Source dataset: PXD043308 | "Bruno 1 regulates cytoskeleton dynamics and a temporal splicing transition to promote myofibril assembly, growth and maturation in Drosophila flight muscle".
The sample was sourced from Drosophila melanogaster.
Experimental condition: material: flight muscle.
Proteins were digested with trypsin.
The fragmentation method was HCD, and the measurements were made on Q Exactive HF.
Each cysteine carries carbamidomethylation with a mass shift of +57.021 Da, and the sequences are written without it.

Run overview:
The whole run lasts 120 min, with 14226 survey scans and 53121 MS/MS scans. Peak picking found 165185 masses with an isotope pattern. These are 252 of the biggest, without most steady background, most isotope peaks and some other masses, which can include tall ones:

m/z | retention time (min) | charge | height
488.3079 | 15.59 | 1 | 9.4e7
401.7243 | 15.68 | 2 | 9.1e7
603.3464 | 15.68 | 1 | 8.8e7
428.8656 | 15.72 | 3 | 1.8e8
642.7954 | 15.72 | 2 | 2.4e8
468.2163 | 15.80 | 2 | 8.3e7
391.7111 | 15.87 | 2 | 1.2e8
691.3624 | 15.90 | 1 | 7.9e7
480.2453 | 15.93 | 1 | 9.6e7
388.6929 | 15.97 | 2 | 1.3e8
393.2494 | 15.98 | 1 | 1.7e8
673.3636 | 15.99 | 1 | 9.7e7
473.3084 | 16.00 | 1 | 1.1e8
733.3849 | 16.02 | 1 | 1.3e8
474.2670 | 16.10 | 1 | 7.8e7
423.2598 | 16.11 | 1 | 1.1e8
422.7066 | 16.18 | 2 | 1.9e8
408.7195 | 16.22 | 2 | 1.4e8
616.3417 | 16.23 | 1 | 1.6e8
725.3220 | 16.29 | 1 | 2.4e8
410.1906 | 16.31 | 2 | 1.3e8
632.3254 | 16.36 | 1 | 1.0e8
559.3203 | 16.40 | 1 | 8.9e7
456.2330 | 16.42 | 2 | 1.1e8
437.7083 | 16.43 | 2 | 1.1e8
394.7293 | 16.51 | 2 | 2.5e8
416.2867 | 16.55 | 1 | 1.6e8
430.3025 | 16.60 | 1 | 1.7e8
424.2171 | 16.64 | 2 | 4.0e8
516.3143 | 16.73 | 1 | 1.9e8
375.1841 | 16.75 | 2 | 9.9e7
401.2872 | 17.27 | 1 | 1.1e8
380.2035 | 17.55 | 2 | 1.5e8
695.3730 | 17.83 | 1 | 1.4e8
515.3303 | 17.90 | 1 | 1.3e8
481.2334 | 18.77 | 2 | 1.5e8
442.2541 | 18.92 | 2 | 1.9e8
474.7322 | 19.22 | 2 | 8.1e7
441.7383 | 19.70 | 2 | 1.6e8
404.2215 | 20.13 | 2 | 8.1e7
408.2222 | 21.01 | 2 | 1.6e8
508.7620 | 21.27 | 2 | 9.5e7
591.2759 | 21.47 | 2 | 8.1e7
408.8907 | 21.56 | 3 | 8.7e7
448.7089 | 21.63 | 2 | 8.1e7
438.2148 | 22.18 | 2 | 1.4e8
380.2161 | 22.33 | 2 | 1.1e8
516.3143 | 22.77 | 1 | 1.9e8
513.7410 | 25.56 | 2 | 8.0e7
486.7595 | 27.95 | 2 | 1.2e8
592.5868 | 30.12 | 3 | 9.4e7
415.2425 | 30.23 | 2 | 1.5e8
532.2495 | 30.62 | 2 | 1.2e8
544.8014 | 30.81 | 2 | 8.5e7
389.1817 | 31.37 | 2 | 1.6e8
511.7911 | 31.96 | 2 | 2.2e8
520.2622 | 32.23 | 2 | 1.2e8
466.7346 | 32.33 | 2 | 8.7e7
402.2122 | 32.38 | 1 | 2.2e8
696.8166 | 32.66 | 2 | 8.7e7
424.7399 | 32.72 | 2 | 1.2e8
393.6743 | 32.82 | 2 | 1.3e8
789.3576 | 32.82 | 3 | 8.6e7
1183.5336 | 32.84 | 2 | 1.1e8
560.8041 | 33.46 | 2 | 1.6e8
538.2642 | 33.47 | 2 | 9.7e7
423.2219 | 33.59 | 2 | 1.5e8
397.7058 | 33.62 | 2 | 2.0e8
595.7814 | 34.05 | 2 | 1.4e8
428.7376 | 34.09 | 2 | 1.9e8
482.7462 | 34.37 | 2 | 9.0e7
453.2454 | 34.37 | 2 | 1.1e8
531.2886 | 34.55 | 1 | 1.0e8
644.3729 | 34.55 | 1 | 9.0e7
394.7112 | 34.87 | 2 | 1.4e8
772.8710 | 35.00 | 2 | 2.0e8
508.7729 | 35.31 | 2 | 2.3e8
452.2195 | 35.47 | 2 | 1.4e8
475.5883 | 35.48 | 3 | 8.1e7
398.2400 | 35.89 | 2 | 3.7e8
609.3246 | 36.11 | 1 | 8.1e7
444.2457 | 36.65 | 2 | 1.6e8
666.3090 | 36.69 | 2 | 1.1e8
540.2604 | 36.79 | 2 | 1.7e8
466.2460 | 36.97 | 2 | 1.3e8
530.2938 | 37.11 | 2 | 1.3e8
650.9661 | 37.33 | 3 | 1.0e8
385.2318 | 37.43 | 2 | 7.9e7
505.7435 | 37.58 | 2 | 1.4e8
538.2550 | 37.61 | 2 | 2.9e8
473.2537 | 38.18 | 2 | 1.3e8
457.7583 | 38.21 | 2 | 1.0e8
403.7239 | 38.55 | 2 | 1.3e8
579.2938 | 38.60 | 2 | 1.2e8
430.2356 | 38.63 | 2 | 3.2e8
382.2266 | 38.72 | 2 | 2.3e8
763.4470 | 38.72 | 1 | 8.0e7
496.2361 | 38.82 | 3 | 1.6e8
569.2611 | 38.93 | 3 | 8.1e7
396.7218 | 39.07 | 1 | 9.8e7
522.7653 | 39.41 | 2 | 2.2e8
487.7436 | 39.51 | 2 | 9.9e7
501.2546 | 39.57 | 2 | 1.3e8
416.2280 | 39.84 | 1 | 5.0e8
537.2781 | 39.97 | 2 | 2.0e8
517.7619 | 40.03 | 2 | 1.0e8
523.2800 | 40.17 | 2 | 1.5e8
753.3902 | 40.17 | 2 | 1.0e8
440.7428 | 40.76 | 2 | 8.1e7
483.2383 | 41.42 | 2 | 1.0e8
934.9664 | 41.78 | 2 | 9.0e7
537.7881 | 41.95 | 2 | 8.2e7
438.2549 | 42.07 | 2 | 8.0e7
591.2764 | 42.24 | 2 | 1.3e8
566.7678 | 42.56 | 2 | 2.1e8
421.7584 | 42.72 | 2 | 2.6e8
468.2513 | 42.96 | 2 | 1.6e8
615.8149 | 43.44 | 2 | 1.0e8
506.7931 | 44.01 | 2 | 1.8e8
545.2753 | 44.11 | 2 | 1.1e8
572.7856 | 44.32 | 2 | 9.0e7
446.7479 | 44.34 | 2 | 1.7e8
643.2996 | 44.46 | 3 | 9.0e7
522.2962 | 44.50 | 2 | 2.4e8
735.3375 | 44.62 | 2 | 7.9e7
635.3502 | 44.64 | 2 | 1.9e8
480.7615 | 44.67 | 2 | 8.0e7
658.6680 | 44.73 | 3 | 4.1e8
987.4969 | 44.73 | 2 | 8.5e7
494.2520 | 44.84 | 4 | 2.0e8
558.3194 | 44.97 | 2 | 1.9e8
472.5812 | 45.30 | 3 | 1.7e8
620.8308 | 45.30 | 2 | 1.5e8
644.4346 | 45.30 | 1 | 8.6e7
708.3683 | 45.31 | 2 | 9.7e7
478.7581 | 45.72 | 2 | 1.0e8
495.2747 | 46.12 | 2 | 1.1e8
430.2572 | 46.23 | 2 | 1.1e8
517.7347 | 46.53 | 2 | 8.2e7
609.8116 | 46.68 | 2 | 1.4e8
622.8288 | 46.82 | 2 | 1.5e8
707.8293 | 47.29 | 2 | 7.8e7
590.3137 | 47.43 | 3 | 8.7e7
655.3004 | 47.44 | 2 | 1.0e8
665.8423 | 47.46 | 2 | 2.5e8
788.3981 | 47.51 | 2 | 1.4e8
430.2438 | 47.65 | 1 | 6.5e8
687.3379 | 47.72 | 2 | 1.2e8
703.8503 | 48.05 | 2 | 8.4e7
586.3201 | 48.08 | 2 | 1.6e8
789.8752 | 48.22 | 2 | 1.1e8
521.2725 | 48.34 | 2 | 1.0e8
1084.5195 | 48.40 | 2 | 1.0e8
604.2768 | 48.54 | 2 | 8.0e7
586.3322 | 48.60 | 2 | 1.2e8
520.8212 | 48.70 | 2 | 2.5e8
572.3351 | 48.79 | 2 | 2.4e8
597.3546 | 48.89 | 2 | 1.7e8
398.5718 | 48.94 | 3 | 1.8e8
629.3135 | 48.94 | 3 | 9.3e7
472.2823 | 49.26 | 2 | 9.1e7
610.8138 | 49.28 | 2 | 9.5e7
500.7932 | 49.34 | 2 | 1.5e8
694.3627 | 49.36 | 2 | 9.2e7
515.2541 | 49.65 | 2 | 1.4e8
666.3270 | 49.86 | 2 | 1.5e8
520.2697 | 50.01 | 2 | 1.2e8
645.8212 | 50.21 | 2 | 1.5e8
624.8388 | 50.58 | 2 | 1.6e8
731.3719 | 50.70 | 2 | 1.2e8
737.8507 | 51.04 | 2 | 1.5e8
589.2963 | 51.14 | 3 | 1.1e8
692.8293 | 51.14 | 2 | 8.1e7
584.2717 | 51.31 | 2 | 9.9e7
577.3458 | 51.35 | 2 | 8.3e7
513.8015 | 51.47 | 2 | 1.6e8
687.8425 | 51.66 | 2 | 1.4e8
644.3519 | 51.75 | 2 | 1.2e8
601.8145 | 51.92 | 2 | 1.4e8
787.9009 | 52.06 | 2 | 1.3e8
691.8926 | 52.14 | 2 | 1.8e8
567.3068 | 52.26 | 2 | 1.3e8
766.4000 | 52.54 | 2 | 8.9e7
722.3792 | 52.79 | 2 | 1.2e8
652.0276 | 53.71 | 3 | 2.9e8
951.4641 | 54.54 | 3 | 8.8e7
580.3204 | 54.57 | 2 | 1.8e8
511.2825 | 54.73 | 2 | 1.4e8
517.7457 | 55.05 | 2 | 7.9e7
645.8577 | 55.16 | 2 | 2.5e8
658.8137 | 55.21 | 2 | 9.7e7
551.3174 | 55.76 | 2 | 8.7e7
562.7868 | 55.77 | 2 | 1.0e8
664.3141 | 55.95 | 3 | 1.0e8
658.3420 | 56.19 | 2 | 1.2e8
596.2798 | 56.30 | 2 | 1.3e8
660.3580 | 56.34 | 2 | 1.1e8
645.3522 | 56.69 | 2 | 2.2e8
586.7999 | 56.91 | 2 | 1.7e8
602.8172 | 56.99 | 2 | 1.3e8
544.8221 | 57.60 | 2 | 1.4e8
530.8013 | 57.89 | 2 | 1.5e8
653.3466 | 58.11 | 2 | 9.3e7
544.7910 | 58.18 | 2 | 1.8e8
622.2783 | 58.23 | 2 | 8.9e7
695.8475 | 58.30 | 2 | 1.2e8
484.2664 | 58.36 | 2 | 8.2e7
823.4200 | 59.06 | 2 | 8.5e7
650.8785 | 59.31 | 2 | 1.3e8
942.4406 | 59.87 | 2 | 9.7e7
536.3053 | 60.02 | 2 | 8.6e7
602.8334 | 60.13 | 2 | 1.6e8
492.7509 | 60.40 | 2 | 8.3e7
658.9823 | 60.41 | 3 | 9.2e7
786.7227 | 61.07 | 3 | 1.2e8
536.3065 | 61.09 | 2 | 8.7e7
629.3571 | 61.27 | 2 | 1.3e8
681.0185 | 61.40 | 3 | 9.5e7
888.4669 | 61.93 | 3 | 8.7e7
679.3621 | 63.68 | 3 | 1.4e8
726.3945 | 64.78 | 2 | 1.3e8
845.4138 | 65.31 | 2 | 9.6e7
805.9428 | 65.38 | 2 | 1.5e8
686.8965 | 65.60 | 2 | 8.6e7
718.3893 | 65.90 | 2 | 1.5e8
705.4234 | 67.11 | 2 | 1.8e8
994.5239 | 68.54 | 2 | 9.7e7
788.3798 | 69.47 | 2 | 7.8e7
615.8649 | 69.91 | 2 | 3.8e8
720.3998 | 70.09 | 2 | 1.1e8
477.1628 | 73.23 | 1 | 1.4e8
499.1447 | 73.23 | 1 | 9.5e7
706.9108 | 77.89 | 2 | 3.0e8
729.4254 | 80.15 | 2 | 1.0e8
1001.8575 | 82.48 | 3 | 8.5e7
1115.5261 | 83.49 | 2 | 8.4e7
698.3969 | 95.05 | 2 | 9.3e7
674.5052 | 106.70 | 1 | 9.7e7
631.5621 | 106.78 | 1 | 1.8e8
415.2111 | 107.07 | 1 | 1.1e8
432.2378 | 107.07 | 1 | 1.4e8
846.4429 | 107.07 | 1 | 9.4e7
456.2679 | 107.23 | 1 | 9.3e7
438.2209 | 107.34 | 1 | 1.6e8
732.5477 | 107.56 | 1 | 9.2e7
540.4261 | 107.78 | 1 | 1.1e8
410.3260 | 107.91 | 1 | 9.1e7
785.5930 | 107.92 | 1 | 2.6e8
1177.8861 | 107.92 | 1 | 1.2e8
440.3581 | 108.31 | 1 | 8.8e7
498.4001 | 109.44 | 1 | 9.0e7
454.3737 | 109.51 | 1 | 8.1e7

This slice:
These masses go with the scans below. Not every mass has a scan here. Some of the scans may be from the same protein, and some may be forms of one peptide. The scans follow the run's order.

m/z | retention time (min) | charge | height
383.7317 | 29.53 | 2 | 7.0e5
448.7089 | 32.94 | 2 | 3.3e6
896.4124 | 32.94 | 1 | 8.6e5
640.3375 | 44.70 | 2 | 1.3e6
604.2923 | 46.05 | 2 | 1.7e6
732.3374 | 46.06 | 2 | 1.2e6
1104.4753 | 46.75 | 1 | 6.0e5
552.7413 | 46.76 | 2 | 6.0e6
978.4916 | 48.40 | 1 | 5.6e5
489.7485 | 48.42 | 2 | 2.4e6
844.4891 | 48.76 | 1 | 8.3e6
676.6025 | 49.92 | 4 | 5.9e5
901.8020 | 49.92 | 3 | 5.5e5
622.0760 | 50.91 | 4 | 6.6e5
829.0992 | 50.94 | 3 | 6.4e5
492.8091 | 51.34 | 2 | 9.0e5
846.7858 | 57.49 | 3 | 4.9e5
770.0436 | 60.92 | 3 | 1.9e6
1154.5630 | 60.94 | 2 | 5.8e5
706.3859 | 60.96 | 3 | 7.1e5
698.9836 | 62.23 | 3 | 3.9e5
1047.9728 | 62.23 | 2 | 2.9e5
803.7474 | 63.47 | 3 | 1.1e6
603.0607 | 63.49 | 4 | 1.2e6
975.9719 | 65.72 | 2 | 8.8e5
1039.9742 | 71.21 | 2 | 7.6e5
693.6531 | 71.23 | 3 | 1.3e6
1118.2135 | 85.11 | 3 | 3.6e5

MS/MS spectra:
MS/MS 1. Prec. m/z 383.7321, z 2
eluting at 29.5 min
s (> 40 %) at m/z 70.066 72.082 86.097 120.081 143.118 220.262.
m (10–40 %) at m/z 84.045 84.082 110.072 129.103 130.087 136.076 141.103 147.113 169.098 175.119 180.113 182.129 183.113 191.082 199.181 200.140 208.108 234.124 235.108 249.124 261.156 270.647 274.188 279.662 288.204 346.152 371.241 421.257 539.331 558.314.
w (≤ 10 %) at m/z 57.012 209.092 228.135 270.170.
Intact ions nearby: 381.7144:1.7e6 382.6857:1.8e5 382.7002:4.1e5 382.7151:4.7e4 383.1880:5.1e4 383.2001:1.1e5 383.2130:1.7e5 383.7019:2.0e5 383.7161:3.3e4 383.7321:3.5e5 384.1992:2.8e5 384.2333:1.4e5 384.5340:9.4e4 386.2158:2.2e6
Peak labels: y1 +R (175.12), y2 +V (274.19), y3 +P (371.24), y5 +PA (539.33), y5++ (270.17), b2 +QV (228.14), a2 (200.14), imm P (70.07), imm V (72.08), imm Q-NH3 (84.05)
Shortlist:
  QVPAPVR (prob. 95%)
From: aldehyde dehydrogenase (NAD(+)) (Aldh7A1, Q8SXQ1)

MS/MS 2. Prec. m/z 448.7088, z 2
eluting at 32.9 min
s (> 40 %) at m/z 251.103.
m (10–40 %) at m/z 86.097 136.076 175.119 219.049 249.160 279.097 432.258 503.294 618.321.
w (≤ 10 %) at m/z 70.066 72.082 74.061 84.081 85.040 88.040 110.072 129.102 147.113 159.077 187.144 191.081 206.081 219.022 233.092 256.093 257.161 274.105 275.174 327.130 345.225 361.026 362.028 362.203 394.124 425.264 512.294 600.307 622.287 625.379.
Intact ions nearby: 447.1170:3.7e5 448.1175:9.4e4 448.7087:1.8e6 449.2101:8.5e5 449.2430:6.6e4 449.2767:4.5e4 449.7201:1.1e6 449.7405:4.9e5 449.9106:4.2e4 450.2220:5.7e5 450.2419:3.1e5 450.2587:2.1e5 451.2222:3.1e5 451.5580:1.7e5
Peak labels: y1 +R (175.12), y3 +AV (345.23), y4 +S (432.26), y5 +A (503.29), y6 +D (618.32), b2 +DY (279.10), b3 +D (394.12), y2-NH3 (257.16), y6-H2O (600.31), a1 (88.04), a2 (251.10), internal AS (159.08), internal DAS-H2O (256.09), internal DAS (274.11), imm V (72.08), imm Y (136.08)
Shortlist:
  DYDASAVR (prob. 99%)
From: MIP15933p (Eb1-RA, D3DMK3)

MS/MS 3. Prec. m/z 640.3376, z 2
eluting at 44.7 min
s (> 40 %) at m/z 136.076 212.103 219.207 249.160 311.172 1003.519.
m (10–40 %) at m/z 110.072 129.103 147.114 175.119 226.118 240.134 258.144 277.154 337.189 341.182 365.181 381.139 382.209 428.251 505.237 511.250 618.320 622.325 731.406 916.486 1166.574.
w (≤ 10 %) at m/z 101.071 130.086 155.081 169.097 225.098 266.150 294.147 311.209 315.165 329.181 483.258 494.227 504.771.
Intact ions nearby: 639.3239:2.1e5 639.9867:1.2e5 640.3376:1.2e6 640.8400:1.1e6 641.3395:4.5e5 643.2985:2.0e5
Peak labels: y1 +R (175.12), y4 +NSE (505.24), y5 +I (618.32), y6 +L (731.41), y8 +GQ (916.49), y9 +S (1003.52), y10 +Y (1166.57), b2 +IY (277.15), a2 (249.16), internal INS (315.17), internal LINS (428.25), imm Q (101.07), imm Y (136.08)
Shortlist:
  IYSGQLINSER (prob. 99%)
From: aldehyde dehydrogenase (NAD(+)) (Aldh7A1, Q8SXQ1)

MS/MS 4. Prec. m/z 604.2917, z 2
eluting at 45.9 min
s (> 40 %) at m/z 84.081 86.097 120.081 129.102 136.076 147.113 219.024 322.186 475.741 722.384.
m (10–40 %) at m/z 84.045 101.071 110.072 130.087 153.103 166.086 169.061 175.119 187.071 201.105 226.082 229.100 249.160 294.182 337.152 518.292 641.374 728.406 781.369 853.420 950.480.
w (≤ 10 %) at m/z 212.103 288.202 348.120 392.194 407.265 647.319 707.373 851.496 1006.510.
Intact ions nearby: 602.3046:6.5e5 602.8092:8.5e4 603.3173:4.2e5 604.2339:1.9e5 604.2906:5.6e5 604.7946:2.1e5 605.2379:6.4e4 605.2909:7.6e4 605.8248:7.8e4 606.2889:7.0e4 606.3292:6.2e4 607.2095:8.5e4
Peak labels: y1 +K (147.11), y6 (518.29), y8 +GF (722.38), y9 +M (853.42), y10 +P (950.48), y10++ (475.74), b2 +EG (187.07), y1-H2O (129.10), y1-NH3 (130.09), b2-H2O (169.06), b4-H2O (337.15), imm E-H2O (84.05), imm K-NH3 (84.08), imm F (120.08)
Shortlist:
  EGAPMGFGSGAVK (prob. 99%)
From: MIP15933p (Eb1-RA, D3DMK3)

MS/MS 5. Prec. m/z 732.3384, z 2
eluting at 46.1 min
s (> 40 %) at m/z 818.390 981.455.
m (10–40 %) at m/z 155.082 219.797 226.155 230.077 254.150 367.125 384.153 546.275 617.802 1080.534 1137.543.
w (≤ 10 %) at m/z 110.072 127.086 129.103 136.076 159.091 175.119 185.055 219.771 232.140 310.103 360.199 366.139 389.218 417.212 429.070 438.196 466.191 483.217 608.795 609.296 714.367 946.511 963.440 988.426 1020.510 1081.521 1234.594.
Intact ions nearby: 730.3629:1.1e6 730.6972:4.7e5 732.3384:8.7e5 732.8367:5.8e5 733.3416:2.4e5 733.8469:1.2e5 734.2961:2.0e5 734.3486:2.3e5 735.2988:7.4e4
Peak labels: y1 +R (175.12), y2 +G (232.14), y3 +Q (360.20), y4 +W (546.28), y7 +SGQ (818.39), y8 +Y (981.46), y10 +GV (1137.54), y11 +P (1234.59), y11++ (617.80), b2 +DN (230.08), b4 +PG (384.15), b5 +V (483.22), y8-H2O (963.44), y11-H2O++ (608.80), b3-NH3 (310.10), b4-H2O (366.14), b4-NH3 (367.13), b5-NH3 (466.19), internal PG-CO (127.09), internal PG (155.08), internal PGV (254.15), internal PGVY (417.21), imm Y (136.08), imm W (159.09), y11-H2O++ M+1 (609.30)
Shortlist:
  DNPGVYSGQWQGR (prob. 99%)
From: aldehyde dehydrogenase (NAD(+)) (Aldh7A1, Q8SXQ1)

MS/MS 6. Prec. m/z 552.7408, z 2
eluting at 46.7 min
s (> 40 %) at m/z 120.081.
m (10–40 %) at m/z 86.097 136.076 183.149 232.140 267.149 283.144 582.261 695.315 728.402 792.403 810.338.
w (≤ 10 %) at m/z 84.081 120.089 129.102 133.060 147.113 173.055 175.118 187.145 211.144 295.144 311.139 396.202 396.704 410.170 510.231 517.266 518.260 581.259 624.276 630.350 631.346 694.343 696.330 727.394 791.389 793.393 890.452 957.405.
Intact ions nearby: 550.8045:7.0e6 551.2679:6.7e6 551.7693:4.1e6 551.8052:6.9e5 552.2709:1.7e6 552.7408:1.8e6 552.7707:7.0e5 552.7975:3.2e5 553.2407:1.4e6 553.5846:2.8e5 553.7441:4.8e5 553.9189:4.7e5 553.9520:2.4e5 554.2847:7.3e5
Peak labels: y1 +R (175.12), y2 +G (232.14), y4 +YD (510.23), y5 +N (624.28), y6 +A (695.32), y7 +D (810.34), y8 +F (957.41), b2 +FF (295.14), b3 +D (410.17), a2 (267.15), internal DG (173.06), imm F (120.08), imm Y (136.08)
Shortlist:
  FFDANYDGR (prob. 99%)
From: MIP15933p (Eb1-RA, D3DMK3)

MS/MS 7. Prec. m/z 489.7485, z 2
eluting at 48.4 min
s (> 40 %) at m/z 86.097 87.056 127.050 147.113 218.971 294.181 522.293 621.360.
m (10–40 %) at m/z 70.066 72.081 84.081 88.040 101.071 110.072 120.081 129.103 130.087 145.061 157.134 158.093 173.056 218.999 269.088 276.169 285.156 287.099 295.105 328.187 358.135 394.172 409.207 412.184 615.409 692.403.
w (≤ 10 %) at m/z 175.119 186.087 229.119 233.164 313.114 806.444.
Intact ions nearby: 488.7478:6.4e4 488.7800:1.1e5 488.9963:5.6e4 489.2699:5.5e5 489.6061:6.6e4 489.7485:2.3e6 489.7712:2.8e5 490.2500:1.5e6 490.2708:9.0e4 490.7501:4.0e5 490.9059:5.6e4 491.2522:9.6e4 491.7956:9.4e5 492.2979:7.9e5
Peak labels: y1 +K (147.11), y2 +F (294.18), y3 +D (409.21), y4 +L (522.29), y5 +V (621.36), y6 +A (692.40), y7 +N (806.44), b2 +GD (173.06), b3 +N (287.10), b4 +A (358.14), y1-H2O (129.10), y1-NH3 (130.09), y2-H2O (276.17), b3-H2O (269.09), a2 (145.06), internal NA-CO (158.09), internal NA (186.09), internal LD (229.12), internal NAV (285.16), internal VLD (328.19), imm V (72.08), imm K-NH3 (84.08), imm L/I (86.10), imm N (87.06), imm D (88.04), imm F (120.08)
Shortlist:
  GDNAVLDFK (prob. 99%)
From: Signal peptidase complex subunit 3 (Spase22-23, Q9VCA9)

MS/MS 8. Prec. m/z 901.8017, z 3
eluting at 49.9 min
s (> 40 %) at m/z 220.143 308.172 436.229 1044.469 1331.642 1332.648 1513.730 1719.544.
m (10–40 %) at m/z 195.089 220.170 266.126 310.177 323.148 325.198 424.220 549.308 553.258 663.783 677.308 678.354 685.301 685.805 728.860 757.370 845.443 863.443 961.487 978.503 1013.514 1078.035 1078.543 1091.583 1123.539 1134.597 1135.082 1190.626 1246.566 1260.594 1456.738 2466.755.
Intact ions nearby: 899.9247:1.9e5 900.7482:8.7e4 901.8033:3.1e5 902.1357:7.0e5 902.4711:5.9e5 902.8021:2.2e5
Peak labels: y2 +YK (310.18), y3 +N (424.22), y4 +E (553.26), y9 (1123.54), y10 +H (1260.59), y12 +PV (1456.74), y12++ (728.86), y13 +G (1513.73), y13++ (757.37), y15++ +LV (863.44), y18++ +AQT (1013.51), y19++ +E (1078.04), y20++ +L (1134.60), b3 +IGH (308.17), b4 +Q (436.23), b5 +L (549.31), b6 +E (678.35), b9 +AQT (978.50), b10 +L (1091.58), b9-NH3 (961.49), internal GHQ (323.15)
Shortlist:
  IGHQLEAQTLVGPVHTQQNVENYK (prob. 99%)
From: aldehyde dehydrogenase (NAD(+)) (Aldh7A1, Q8SXQ1)

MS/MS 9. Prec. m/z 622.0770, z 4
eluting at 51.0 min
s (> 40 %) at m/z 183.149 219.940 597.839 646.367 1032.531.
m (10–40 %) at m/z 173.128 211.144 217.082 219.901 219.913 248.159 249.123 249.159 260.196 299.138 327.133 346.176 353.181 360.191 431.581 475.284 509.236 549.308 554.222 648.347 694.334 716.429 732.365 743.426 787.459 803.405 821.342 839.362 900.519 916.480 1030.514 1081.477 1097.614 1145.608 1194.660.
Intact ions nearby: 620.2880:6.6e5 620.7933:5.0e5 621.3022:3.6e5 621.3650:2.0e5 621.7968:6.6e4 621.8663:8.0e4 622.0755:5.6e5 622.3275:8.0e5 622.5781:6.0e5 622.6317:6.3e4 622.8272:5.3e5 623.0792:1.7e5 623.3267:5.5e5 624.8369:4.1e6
Peak labels: y2 +TK (248.16), y6 (646.37), y7 +P (743.43), y10 +PEK (1097.61), y10++ (549.31), y11 +P (1194.66), y11++ (597.84), b5 (554.22), b8 +PST (839.36), b10 +IE (1081.48), b8-H2O (821.34), a2 (217.08)
Shortlist:
  EDHATPSTIELPPPEKPEGVITK (prob. 90%)
From: GEO12235p1 (Mia40, Q9VAA6)

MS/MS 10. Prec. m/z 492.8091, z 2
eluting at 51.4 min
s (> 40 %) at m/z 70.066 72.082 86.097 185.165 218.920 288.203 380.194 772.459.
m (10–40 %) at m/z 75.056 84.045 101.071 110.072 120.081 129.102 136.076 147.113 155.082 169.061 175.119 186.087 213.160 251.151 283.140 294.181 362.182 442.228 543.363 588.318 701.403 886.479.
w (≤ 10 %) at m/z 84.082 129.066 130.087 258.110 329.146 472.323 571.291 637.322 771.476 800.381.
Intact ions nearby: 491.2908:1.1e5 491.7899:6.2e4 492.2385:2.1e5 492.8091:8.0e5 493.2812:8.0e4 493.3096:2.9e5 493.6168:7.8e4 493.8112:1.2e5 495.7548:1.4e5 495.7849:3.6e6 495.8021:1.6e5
Peak labels: y1 +K (147.11), y7 (772.46), b2 +LV (213.16), y1-H2O (129.10), y1-NH3 (130.09), a2 (185.17), imm V (72.08), imm E-H2O (84.05), imm K-NH3 (84.08), imm L/I (86.10), imm Q (101.07)
Shortlist:
  LVAIQELAK (prob. 70%)
  IVAALLEGAK (prob. 20%)
More than one sequence is compatible with the scan.
From: Uncharacterized protein, isoform L (Dmel\CG11905, M9NFI4), if the peptide is right
Further peaks fit a co-eluting peptide: VNDIALAIR, 2+, precursor 492.80. Ions: y1 (175.12), y2 (288.20), b3 (329.15), b4 (442.23), y4 (472.32), y5 (543.36), y7 (771.48)

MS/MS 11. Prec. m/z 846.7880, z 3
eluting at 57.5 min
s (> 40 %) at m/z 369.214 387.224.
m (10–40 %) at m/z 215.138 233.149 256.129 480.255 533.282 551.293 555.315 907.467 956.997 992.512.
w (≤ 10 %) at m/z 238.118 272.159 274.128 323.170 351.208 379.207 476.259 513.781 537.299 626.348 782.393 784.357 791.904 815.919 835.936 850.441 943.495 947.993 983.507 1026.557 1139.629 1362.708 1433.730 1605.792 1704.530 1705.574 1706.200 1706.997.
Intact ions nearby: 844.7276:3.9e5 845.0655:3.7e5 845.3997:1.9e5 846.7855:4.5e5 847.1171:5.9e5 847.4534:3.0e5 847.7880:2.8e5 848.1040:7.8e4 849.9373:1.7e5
Peak labels: y2 +TL (233.15), y4 +PG (387.22), y6 +PA (555.32), y7 +A (626.35), b4 (379.21), b5 +T (480.26), b6 +A (551.29), b11 (1026.56), b11++ (513.78), b12 +I (1139.63), b18++ (850.44), b19++ +N (907.47), b20++ +V (957.00), b21++ +A (992.51), y2-H2O (215.14), y3-H2O (272.16), y4-H2O (369.21), y6-H2O (537.30), b6-H2O (533.28), b17-H2O++ (791.90), b20-H2O++ (947.99), b21-H2O++ (983.51), internal PGT-H2O (238.12), internal PGT (256.13), internal PAPG (323.17), internal PLAGH (476.26)
Shortlist:
  GAIHTAPLAGHIN(+0.98)SATSVNVAPAPGTL (prob. 80%)
From: HL02931p (Dmel\CG7214, Q9VLY1), if the peptide is right

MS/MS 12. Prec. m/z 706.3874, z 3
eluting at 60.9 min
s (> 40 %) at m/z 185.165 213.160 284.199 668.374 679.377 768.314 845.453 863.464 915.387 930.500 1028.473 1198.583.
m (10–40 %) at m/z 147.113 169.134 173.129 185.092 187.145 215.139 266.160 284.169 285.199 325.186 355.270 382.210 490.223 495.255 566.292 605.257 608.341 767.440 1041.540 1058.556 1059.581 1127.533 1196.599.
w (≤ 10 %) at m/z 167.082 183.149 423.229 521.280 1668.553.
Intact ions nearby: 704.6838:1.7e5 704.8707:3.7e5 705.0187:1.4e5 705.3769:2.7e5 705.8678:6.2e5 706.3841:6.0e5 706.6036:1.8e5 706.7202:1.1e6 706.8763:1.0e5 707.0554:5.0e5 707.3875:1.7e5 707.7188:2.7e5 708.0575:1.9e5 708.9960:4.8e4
Peak labels: y1 +K (147.11), y2 +H (284.17), y6 (668.37), y7 +V (767.44), y8 +Y (930.50), y9 +Q (1058.56), b7 (608.34), b8 +A (679.38), b10 +PS (863.46), b12 +PV (1059.58), y2-H2O (266.16), y9-NH3 (1041.54), y9-NH3++ (521.28), b10-H2O (845.45), a2 (183.15), internal PVQ (325.19), internal PAAAA (382.21), internal PSPAAA (495.26)
Shortlist:
  IPSPAAAAPSPVQYVGEVVHK (prob. 90%)
From: Copper transport protein (Ctr1A, M9NE97)

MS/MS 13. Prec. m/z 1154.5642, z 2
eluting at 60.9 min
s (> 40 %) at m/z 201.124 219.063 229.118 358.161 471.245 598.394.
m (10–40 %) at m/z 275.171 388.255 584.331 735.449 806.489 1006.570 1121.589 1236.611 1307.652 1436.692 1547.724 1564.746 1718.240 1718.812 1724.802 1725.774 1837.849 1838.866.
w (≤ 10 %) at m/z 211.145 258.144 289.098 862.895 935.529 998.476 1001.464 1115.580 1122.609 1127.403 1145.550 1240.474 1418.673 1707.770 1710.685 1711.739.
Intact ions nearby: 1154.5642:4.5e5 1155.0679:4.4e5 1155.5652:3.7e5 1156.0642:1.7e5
Peak labels: y2 +QK (275.17), y3 +I (388.26), y5 +PI (598.39), y6 +H (735.45), y7 +A (806.49), y8 +E (935.53), y9 +A (1006.57), y10 +D (1121.59), y11 +D (1236.61), y12 +A (1307.65), y13 +E (1436.69), y14 +Q (1564.75), y15 +C (1724.80), y15++ (862.90), y16 +L (1837.85), b2 +DI (229.12), b3 +E (358.16), b4 +I (471.25), b5 +L (584.33), b8 +CQE (1001.46), y2-NH3 (258.14), y13-H2O (1418.67), y14-NH3 (1547.72), y15-NH3 (1707.77), a2 (201.12), precursor-H2O++ (1145.55), internal PI (211.15), internal CQ (289.10), y16 M+1 (1838.87)
Shortlist:
  DIEILCQEADDAEAHPIIQK (prob. 99%)
From: MIP15933p (Eb1-RA, D3DMK3)

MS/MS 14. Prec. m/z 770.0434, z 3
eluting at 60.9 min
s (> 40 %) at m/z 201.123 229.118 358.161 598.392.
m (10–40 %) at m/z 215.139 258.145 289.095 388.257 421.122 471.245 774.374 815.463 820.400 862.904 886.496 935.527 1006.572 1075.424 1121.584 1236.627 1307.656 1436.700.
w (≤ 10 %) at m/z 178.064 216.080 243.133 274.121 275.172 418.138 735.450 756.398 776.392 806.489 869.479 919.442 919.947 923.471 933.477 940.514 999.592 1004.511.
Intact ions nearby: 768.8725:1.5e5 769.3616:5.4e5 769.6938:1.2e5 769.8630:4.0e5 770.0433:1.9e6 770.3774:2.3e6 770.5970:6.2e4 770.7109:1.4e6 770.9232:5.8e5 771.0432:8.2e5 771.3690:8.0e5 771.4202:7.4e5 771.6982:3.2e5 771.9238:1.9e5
The same neutral mass as scan 13, at another charge and at about the same time. Shared peaks include that scan's y7, y8, y9, y10, y11, y12, y13 and y15++.
Peak labels: y2 +QK (275.17), y3 +I (388.26), y5 +PI (598.39), y6 +H (735.45), y7 +A (806.49), y8 +E (935.53), y9 +A (1006.57), y10 +D (1121.58), y11 +D (1236.63), y12 +A (1307.66), y13 +E (1436.70), y15++ +CQ (862.90), y16++ +L (919.44), b2 +DI (229.12), b3 +E (358.16), b4 +I (471.25), y2-NH3 (258.15), y14-NH3++ (774.37), a2 (201.12), internal IE-CO (215.14), internal IE (243.13), internal LC (274.12), internal CQ (289.10), internal CQE (418.14), y16++ M+1 (919.95)
Shortlist:
  DIEILCQEADDAEAHPIIQK (prob. 99%)
From: MIP15933p (Eb1-RA, D3DMK3)

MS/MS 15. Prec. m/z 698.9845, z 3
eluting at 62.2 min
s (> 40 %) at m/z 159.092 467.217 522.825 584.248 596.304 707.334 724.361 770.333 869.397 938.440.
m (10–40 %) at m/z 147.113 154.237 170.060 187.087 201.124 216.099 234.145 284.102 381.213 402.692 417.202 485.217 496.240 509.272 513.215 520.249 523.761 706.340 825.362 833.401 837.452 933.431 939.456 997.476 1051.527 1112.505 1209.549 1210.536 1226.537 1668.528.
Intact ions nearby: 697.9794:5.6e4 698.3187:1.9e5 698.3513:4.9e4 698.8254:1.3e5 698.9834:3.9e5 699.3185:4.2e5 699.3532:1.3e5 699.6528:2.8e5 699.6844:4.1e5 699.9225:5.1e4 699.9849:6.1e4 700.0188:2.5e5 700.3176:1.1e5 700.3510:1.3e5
Peak labels: y1 +K (147.11), y2 +S (234.15), y3 +F (381.21), y4 +Q (509.27), y5 +S (596.30), y6 +Q (724.36), y7 +L (837.45), y8 +C (997.48), y9 +D (1112.51), y10 +N (1226.54), b4 (513.22), b5 +A (584.25), b6 +W (770.33), b7 +V (869.40), y6-NH3 (707.33), b5-CH4SO (520.25), a4 (485.22), internal QS (216.10), imm W (159.09)
Shortlist:
  HDM(+15.99)LAWVNDCLQSQFSK (prob. 99%)
From: MIP15933p (Eb1-RA, D3DMK3)

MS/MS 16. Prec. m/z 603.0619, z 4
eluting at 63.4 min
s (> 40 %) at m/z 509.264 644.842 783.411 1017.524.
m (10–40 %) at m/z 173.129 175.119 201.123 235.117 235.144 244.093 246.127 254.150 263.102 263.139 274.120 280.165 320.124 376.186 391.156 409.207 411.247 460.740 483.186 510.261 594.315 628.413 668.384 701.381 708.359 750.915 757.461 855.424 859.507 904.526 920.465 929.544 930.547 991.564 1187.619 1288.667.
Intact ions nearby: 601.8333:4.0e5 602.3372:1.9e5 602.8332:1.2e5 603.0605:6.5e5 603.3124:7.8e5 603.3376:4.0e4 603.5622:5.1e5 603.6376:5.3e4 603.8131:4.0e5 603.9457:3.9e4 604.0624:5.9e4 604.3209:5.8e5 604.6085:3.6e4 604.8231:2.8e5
Peak labels: y1 +R (175.12), y3 +VH (411.25), y6 +ASV (668.38), y7 +D (783.41), y8 +H (920.47), y8++ (460.74), y9 +P (1017.52), y9++ (509.26), y11 +GL (1187.62), y11++ (594.32), y12 +T (1288.67), y12++ (644.84), y13++ +I (701.38), y14++ +V (750.92), b3 +DGF (320.12), b4 +Y (483.19), internal TV-CO (173.13), internal TV (201.12), internal PH (235.12), internal YV-CO (235.14), internal YV (263.14)
Shortlist:
  DGFYVEPTVITGLPHDASVVHR (prob. 99%)
From: aldehyde dehydrogenase (NAD(+)) (Aldh7A1, Q8SXQ1)

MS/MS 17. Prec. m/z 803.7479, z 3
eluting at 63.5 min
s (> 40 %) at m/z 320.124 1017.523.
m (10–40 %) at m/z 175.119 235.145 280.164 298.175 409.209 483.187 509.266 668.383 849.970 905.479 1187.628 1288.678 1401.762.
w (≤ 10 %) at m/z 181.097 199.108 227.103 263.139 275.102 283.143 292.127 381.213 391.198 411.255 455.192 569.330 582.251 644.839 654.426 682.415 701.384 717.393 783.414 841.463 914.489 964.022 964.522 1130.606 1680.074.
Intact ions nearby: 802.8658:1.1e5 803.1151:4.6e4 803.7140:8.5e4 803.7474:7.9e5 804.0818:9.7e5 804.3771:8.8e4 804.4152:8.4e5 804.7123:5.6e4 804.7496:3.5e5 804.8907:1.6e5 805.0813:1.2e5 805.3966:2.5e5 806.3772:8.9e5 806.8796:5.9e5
The same neutral mass as scan 16, at another charge and at about the same time. Shared peaks include that scan's y6, y7, y9, y9++, y11, y12, y12++ and y13++.
Peak labels: y1 +R (175.12), y6 (668.38), y7 +D (783.41), y9 +PH (1017.52), y9++ (509.27), y10 +L (1130.61), y11 +G (1187.63), y12 +T (1288.68), y12++ (644.84), y13 +I (1401.76), y13++ (701.38), y16++ +PTV (849.97), y17++ +E (914.49), y18++ +V (964.02), b3 +DGF (320.12), b4 +Y (483.19), b5 +V (582.25), y16-NH3++ (841.46), y17-H2O++ (905.48), a3 (292.13), a4 (455.19), internal PT-H2O (181.10), internal PT (199.11), internal EP (227.10), internal YV-CO (235.15), internal YV (263.14), internal PTV-H2O (280.16), internal PTV (298.18), internal PTVITG (569.33), y18++ M+1 (964.52)
Shortlist:
  DGFYVEPTVITGLPHDASVVHR (prob. 99%)
From: aldehyde dehydrogenase (NAD(+)) (Aldh7A1, Q8SXQ1)

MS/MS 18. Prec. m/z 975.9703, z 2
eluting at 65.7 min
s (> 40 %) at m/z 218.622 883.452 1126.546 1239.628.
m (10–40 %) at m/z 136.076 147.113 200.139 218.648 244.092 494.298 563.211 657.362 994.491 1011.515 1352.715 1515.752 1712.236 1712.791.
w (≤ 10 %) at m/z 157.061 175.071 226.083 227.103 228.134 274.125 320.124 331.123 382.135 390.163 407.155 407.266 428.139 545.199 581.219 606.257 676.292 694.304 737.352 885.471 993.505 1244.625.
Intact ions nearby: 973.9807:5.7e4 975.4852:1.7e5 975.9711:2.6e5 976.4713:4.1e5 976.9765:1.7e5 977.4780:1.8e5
Peak labels: y1 +K (147.11), y3 +FL (407.27), y4 +S (494.30), y5 +Y (657.36), y7 +PE (883.45), y8 +Q (1011.52), y9 +D (1126.55), y10 +I (1239.63), y11 +L (1352.72), b2 +SS (175.07), y8-H2O (993.51), y8-NH3 (994.49), b2-H2O (157.06), b3-H2O (244.09), b4-H2O (331.12), b6-H2O (581.22), b7-H2O (694.30), internal PE (227.10), internal PEY (390.16), internal PEYSFL (737.35), imm Y (136.08)
Shortlist:
  SSSSSYLIDQPEYSFLK (prob. 99%)
From: aldehyde dehydrogenase (NAD(+)) (Aldh7A1, Q8SXQ1)

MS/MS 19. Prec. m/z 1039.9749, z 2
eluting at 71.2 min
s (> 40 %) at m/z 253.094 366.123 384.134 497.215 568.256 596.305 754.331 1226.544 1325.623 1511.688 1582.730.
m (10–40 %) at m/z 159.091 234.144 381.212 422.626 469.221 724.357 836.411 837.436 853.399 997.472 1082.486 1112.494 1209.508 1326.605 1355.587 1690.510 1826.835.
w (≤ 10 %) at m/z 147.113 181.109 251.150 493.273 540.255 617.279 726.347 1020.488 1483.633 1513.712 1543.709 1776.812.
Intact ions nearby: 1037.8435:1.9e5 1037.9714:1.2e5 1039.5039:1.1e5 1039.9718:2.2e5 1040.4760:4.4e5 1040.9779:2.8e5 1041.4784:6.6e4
Compared with scan 15, this peptide measures about 16.00 Da lighter. Shared peaks include that scan's y2, y3, y5, y6, y7, y8, y9 and y10. Shifted by that mass: that scan's b4 to 497.22, b5 to 568.26, b6 to 754.33, b7 to 853.40.
Peak labels: y1 +K (147.11), y2 +S (234.14), y3 +F (381.21), y5 +SQ (596.31), y6 +Q (724.36), y7 +L (837.44), y8 +C (997.47), y9 +D (1112.49), y10 +N (1226.54), y11 +V (1325.62), y12 +W (1511.69), y13 +A (1582.73), y15 +ML (1826.84), b2 +HD (253.09), b3 +M (384.13), b4 +L (497.22), b5 +A (568.26), b6 +W (754.33), b7 +V (853.40), b9 +ND (1082.49), b11 +CL (1355.59), b12 +Q (1483.63), y10-NH3 (1209.51), b3-H2O (366.12), a4 (469.22), a5 (540.26), imm W (159.09)
Shortlist:
  HDMLAWVNDCLQSQFSK (prob. 99%)
From: MIP15933p (Eb1-RA, D3DMK3)

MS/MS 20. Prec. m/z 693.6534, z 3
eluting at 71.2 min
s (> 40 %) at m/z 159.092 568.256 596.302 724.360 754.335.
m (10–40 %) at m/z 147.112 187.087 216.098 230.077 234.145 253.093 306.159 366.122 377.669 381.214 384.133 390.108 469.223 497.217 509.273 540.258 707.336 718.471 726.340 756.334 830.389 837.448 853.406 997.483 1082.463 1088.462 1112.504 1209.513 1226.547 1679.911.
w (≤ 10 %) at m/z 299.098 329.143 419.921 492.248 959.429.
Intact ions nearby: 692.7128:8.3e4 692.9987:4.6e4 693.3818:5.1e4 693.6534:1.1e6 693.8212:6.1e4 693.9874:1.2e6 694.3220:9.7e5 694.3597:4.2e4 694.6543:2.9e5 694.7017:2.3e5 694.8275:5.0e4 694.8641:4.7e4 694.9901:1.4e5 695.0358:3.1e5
Same neutral mass as scan 19, at another charge and at about the same time. The peaks in common include scan 19's y2, y3, y5, y6, y7, y8, y9 and y10.
Peak labels: y1 +K (147.11), y2 +S (234.15), y3 +F (381.21), y4 +Q (509.27), y5 +S (596.30), y6 +Q (724.36), y7 +L (837.45), y8 +C (997.48), y9 +D (1112.50), y10 +N (1226.55), b2 +HD (253.09), b3 +M (384.13), b4 +L (497.22), b5 +A (568.26), b6 +W (754.34), b6++ (377.67), b7 +V (853.41), b9 +ND (1082.46), y4-NH3 (492.25), y6-NH3 (707.34), y10-NH3 (1209.51), b3-H2O (366.12), a4 (469.22), a5 (540.26), a6 (726.34), internal QS (216.10), internal ND (230.08), internal VND (329.14), internal NDC (390.11), imm W (159.09)
Shortlist:
  HDMLAWVNDCLQSQFSK (prob. 99%)
From: MIP15933p (Eb1-RA, D3DMK3)

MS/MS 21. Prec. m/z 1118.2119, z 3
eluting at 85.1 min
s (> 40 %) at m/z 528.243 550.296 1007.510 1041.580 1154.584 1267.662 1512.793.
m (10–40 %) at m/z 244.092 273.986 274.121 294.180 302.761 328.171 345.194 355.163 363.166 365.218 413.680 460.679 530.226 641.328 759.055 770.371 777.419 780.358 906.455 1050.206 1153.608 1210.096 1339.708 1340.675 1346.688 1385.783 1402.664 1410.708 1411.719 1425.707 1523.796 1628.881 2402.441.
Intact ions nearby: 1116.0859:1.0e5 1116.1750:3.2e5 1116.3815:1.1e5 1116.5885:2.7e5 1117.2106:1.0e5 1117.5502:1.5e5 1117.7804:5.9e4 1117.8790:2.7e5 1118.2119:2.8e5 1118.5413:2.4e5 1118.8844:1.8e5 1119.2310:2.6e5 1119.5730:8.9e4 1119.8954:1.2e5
Peak labels: y2 +FK (294.18), y3 +A (365.22), y5 +GQ (550.30), y7 +NI (777.42), y8 +E (906.46), y9 +T (1007.51), y10 +F (1154.58), y11 +I (1267.66), y14 +SSA (1512.79), b5 (528.24), b6 +I (641.33), b7 +E (770.37), internal DQ (244.09)
Shortlist:
  NVDQAIEWNNEVEQGLSSAIFTENIGQAFK with an M+1 precursor (prob. 85%)
From: aldehyde dehydrogenase (NAD(+)) (Aldh7A1, Q8SXQ1)

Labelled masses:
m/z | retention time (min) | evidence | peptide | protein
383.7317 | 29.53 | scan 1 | QVPAPVR | Aldh7A1
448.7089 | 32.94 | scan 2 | DYDASAVR | Eb1-RA
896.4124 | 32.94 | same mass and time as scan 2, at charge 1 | DYDASAVR | Eb1-RA
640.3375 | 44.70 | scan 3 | IYSGQLINSER | Aldh7A1
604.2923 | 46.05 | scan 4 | EGAPMGFGSGAVK | Eb1-RA
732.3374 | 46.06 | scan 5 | DNPGVYSGQWQGR | Aldh7A1
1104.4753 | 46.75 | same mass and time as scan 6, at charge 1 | FFDANYDGR | Eb1-RA
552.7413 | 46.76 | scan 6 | FFDANYDGR | Eb1-RA
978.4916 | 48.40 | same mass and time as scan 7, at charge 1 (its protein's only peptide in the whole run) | GDNAVLDFK | Spase22-23 (rests on one peptide)
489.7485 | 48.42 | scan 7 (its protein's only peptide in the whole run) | GDNAVLDFK | Spase22-23 (rests on one peptide)
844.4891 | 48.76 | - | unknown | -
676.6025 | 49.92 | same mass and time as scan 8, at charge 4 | IGHQLEAQTLVGPVHTQQNVENYK | Aldh7A1
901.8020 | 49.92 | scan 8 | IGHQLEAQTLVGPVHTQQNVENYK | Aldh7A1
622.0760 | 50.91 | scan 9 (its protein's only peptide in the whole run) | EDHATPSTIELPPPEKPEGVITK | Mia40 (rests on one peptide)
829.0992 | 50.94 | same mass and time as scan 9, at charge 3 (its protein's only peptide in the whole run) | EDHATPSTIELPPPEKPEGVITK | Mia40 (rests on one peptide)
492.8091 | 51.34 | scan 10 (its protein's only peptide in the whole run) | LVAIQELAK (uncertain) | Uncharacterized protein, isoform L (M9NFI4), if the peptide is right (rests on one peptide)
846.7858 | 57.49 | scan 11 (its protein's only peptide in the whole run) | GAIHTAPLAGHIN(+0.98)SATSVNVAPAPGTL (uncertain) | HL02931p (Q9VLY1), if the peptide is right (rests on one peptide)
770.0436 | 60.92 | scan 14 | DIEILCQEADDAEAHPIIQK | Eb1-RA
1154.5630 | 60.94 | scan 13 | DIEILCQEADDAEAHPIIQK | Eb1-RA
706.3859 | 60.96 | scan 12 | IPSPAAAAPSPVQYVGEVVHK | Ctr1A
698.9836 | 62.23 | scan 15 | HDM(+15.99)LAWVNDCLQSQFSK | Eb1-RA
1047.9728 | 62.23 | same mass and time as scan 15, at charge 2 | HDM(+15.99)LAWVNDCLQSQFSK | Eb1-RA
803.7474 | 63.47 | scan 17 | DGFYVEPTVITGLPHDASVVHR | Aldh7A1
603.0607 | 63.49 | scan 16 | DGFYVEPTVITGLPHDASVVHR | Aldh7A1
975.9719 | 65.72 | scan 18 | SSSSSYLIDQPEYSFLK | Aldh7A1
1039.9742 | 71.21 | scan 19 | HDMLAWVNDCLQSQFSK | Eb1-RA
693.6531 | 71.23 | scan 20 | HDMLAWVNDCLQSQFSK | Eb1-RA
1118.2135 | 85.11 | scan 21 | NVDQAIEWNNEVEQGLSSAIFTENIGQAFK with an M+1 precursor | Aldh7A1

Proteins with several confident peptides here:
- Scans 1, 3, 5, 8, 16, 17, 18 and 21: 7 peptides of aldehyde dehydrogenase (NAD(+)) (Aldh7A1, Q8SXQ1). These scans cover residues 25-41, 48-60, 102-108, 161-171, 358-381, 404-425 and 439-468 of its 540 residues.
- Scans 2, 4, 6, 13, 14, 15, 19 and 20: 5 peptides of MIP15933p (Eb1-RA, D3DMK3). These scans cover residues 45-61, 141-170 and 274-293 of its 318 residues.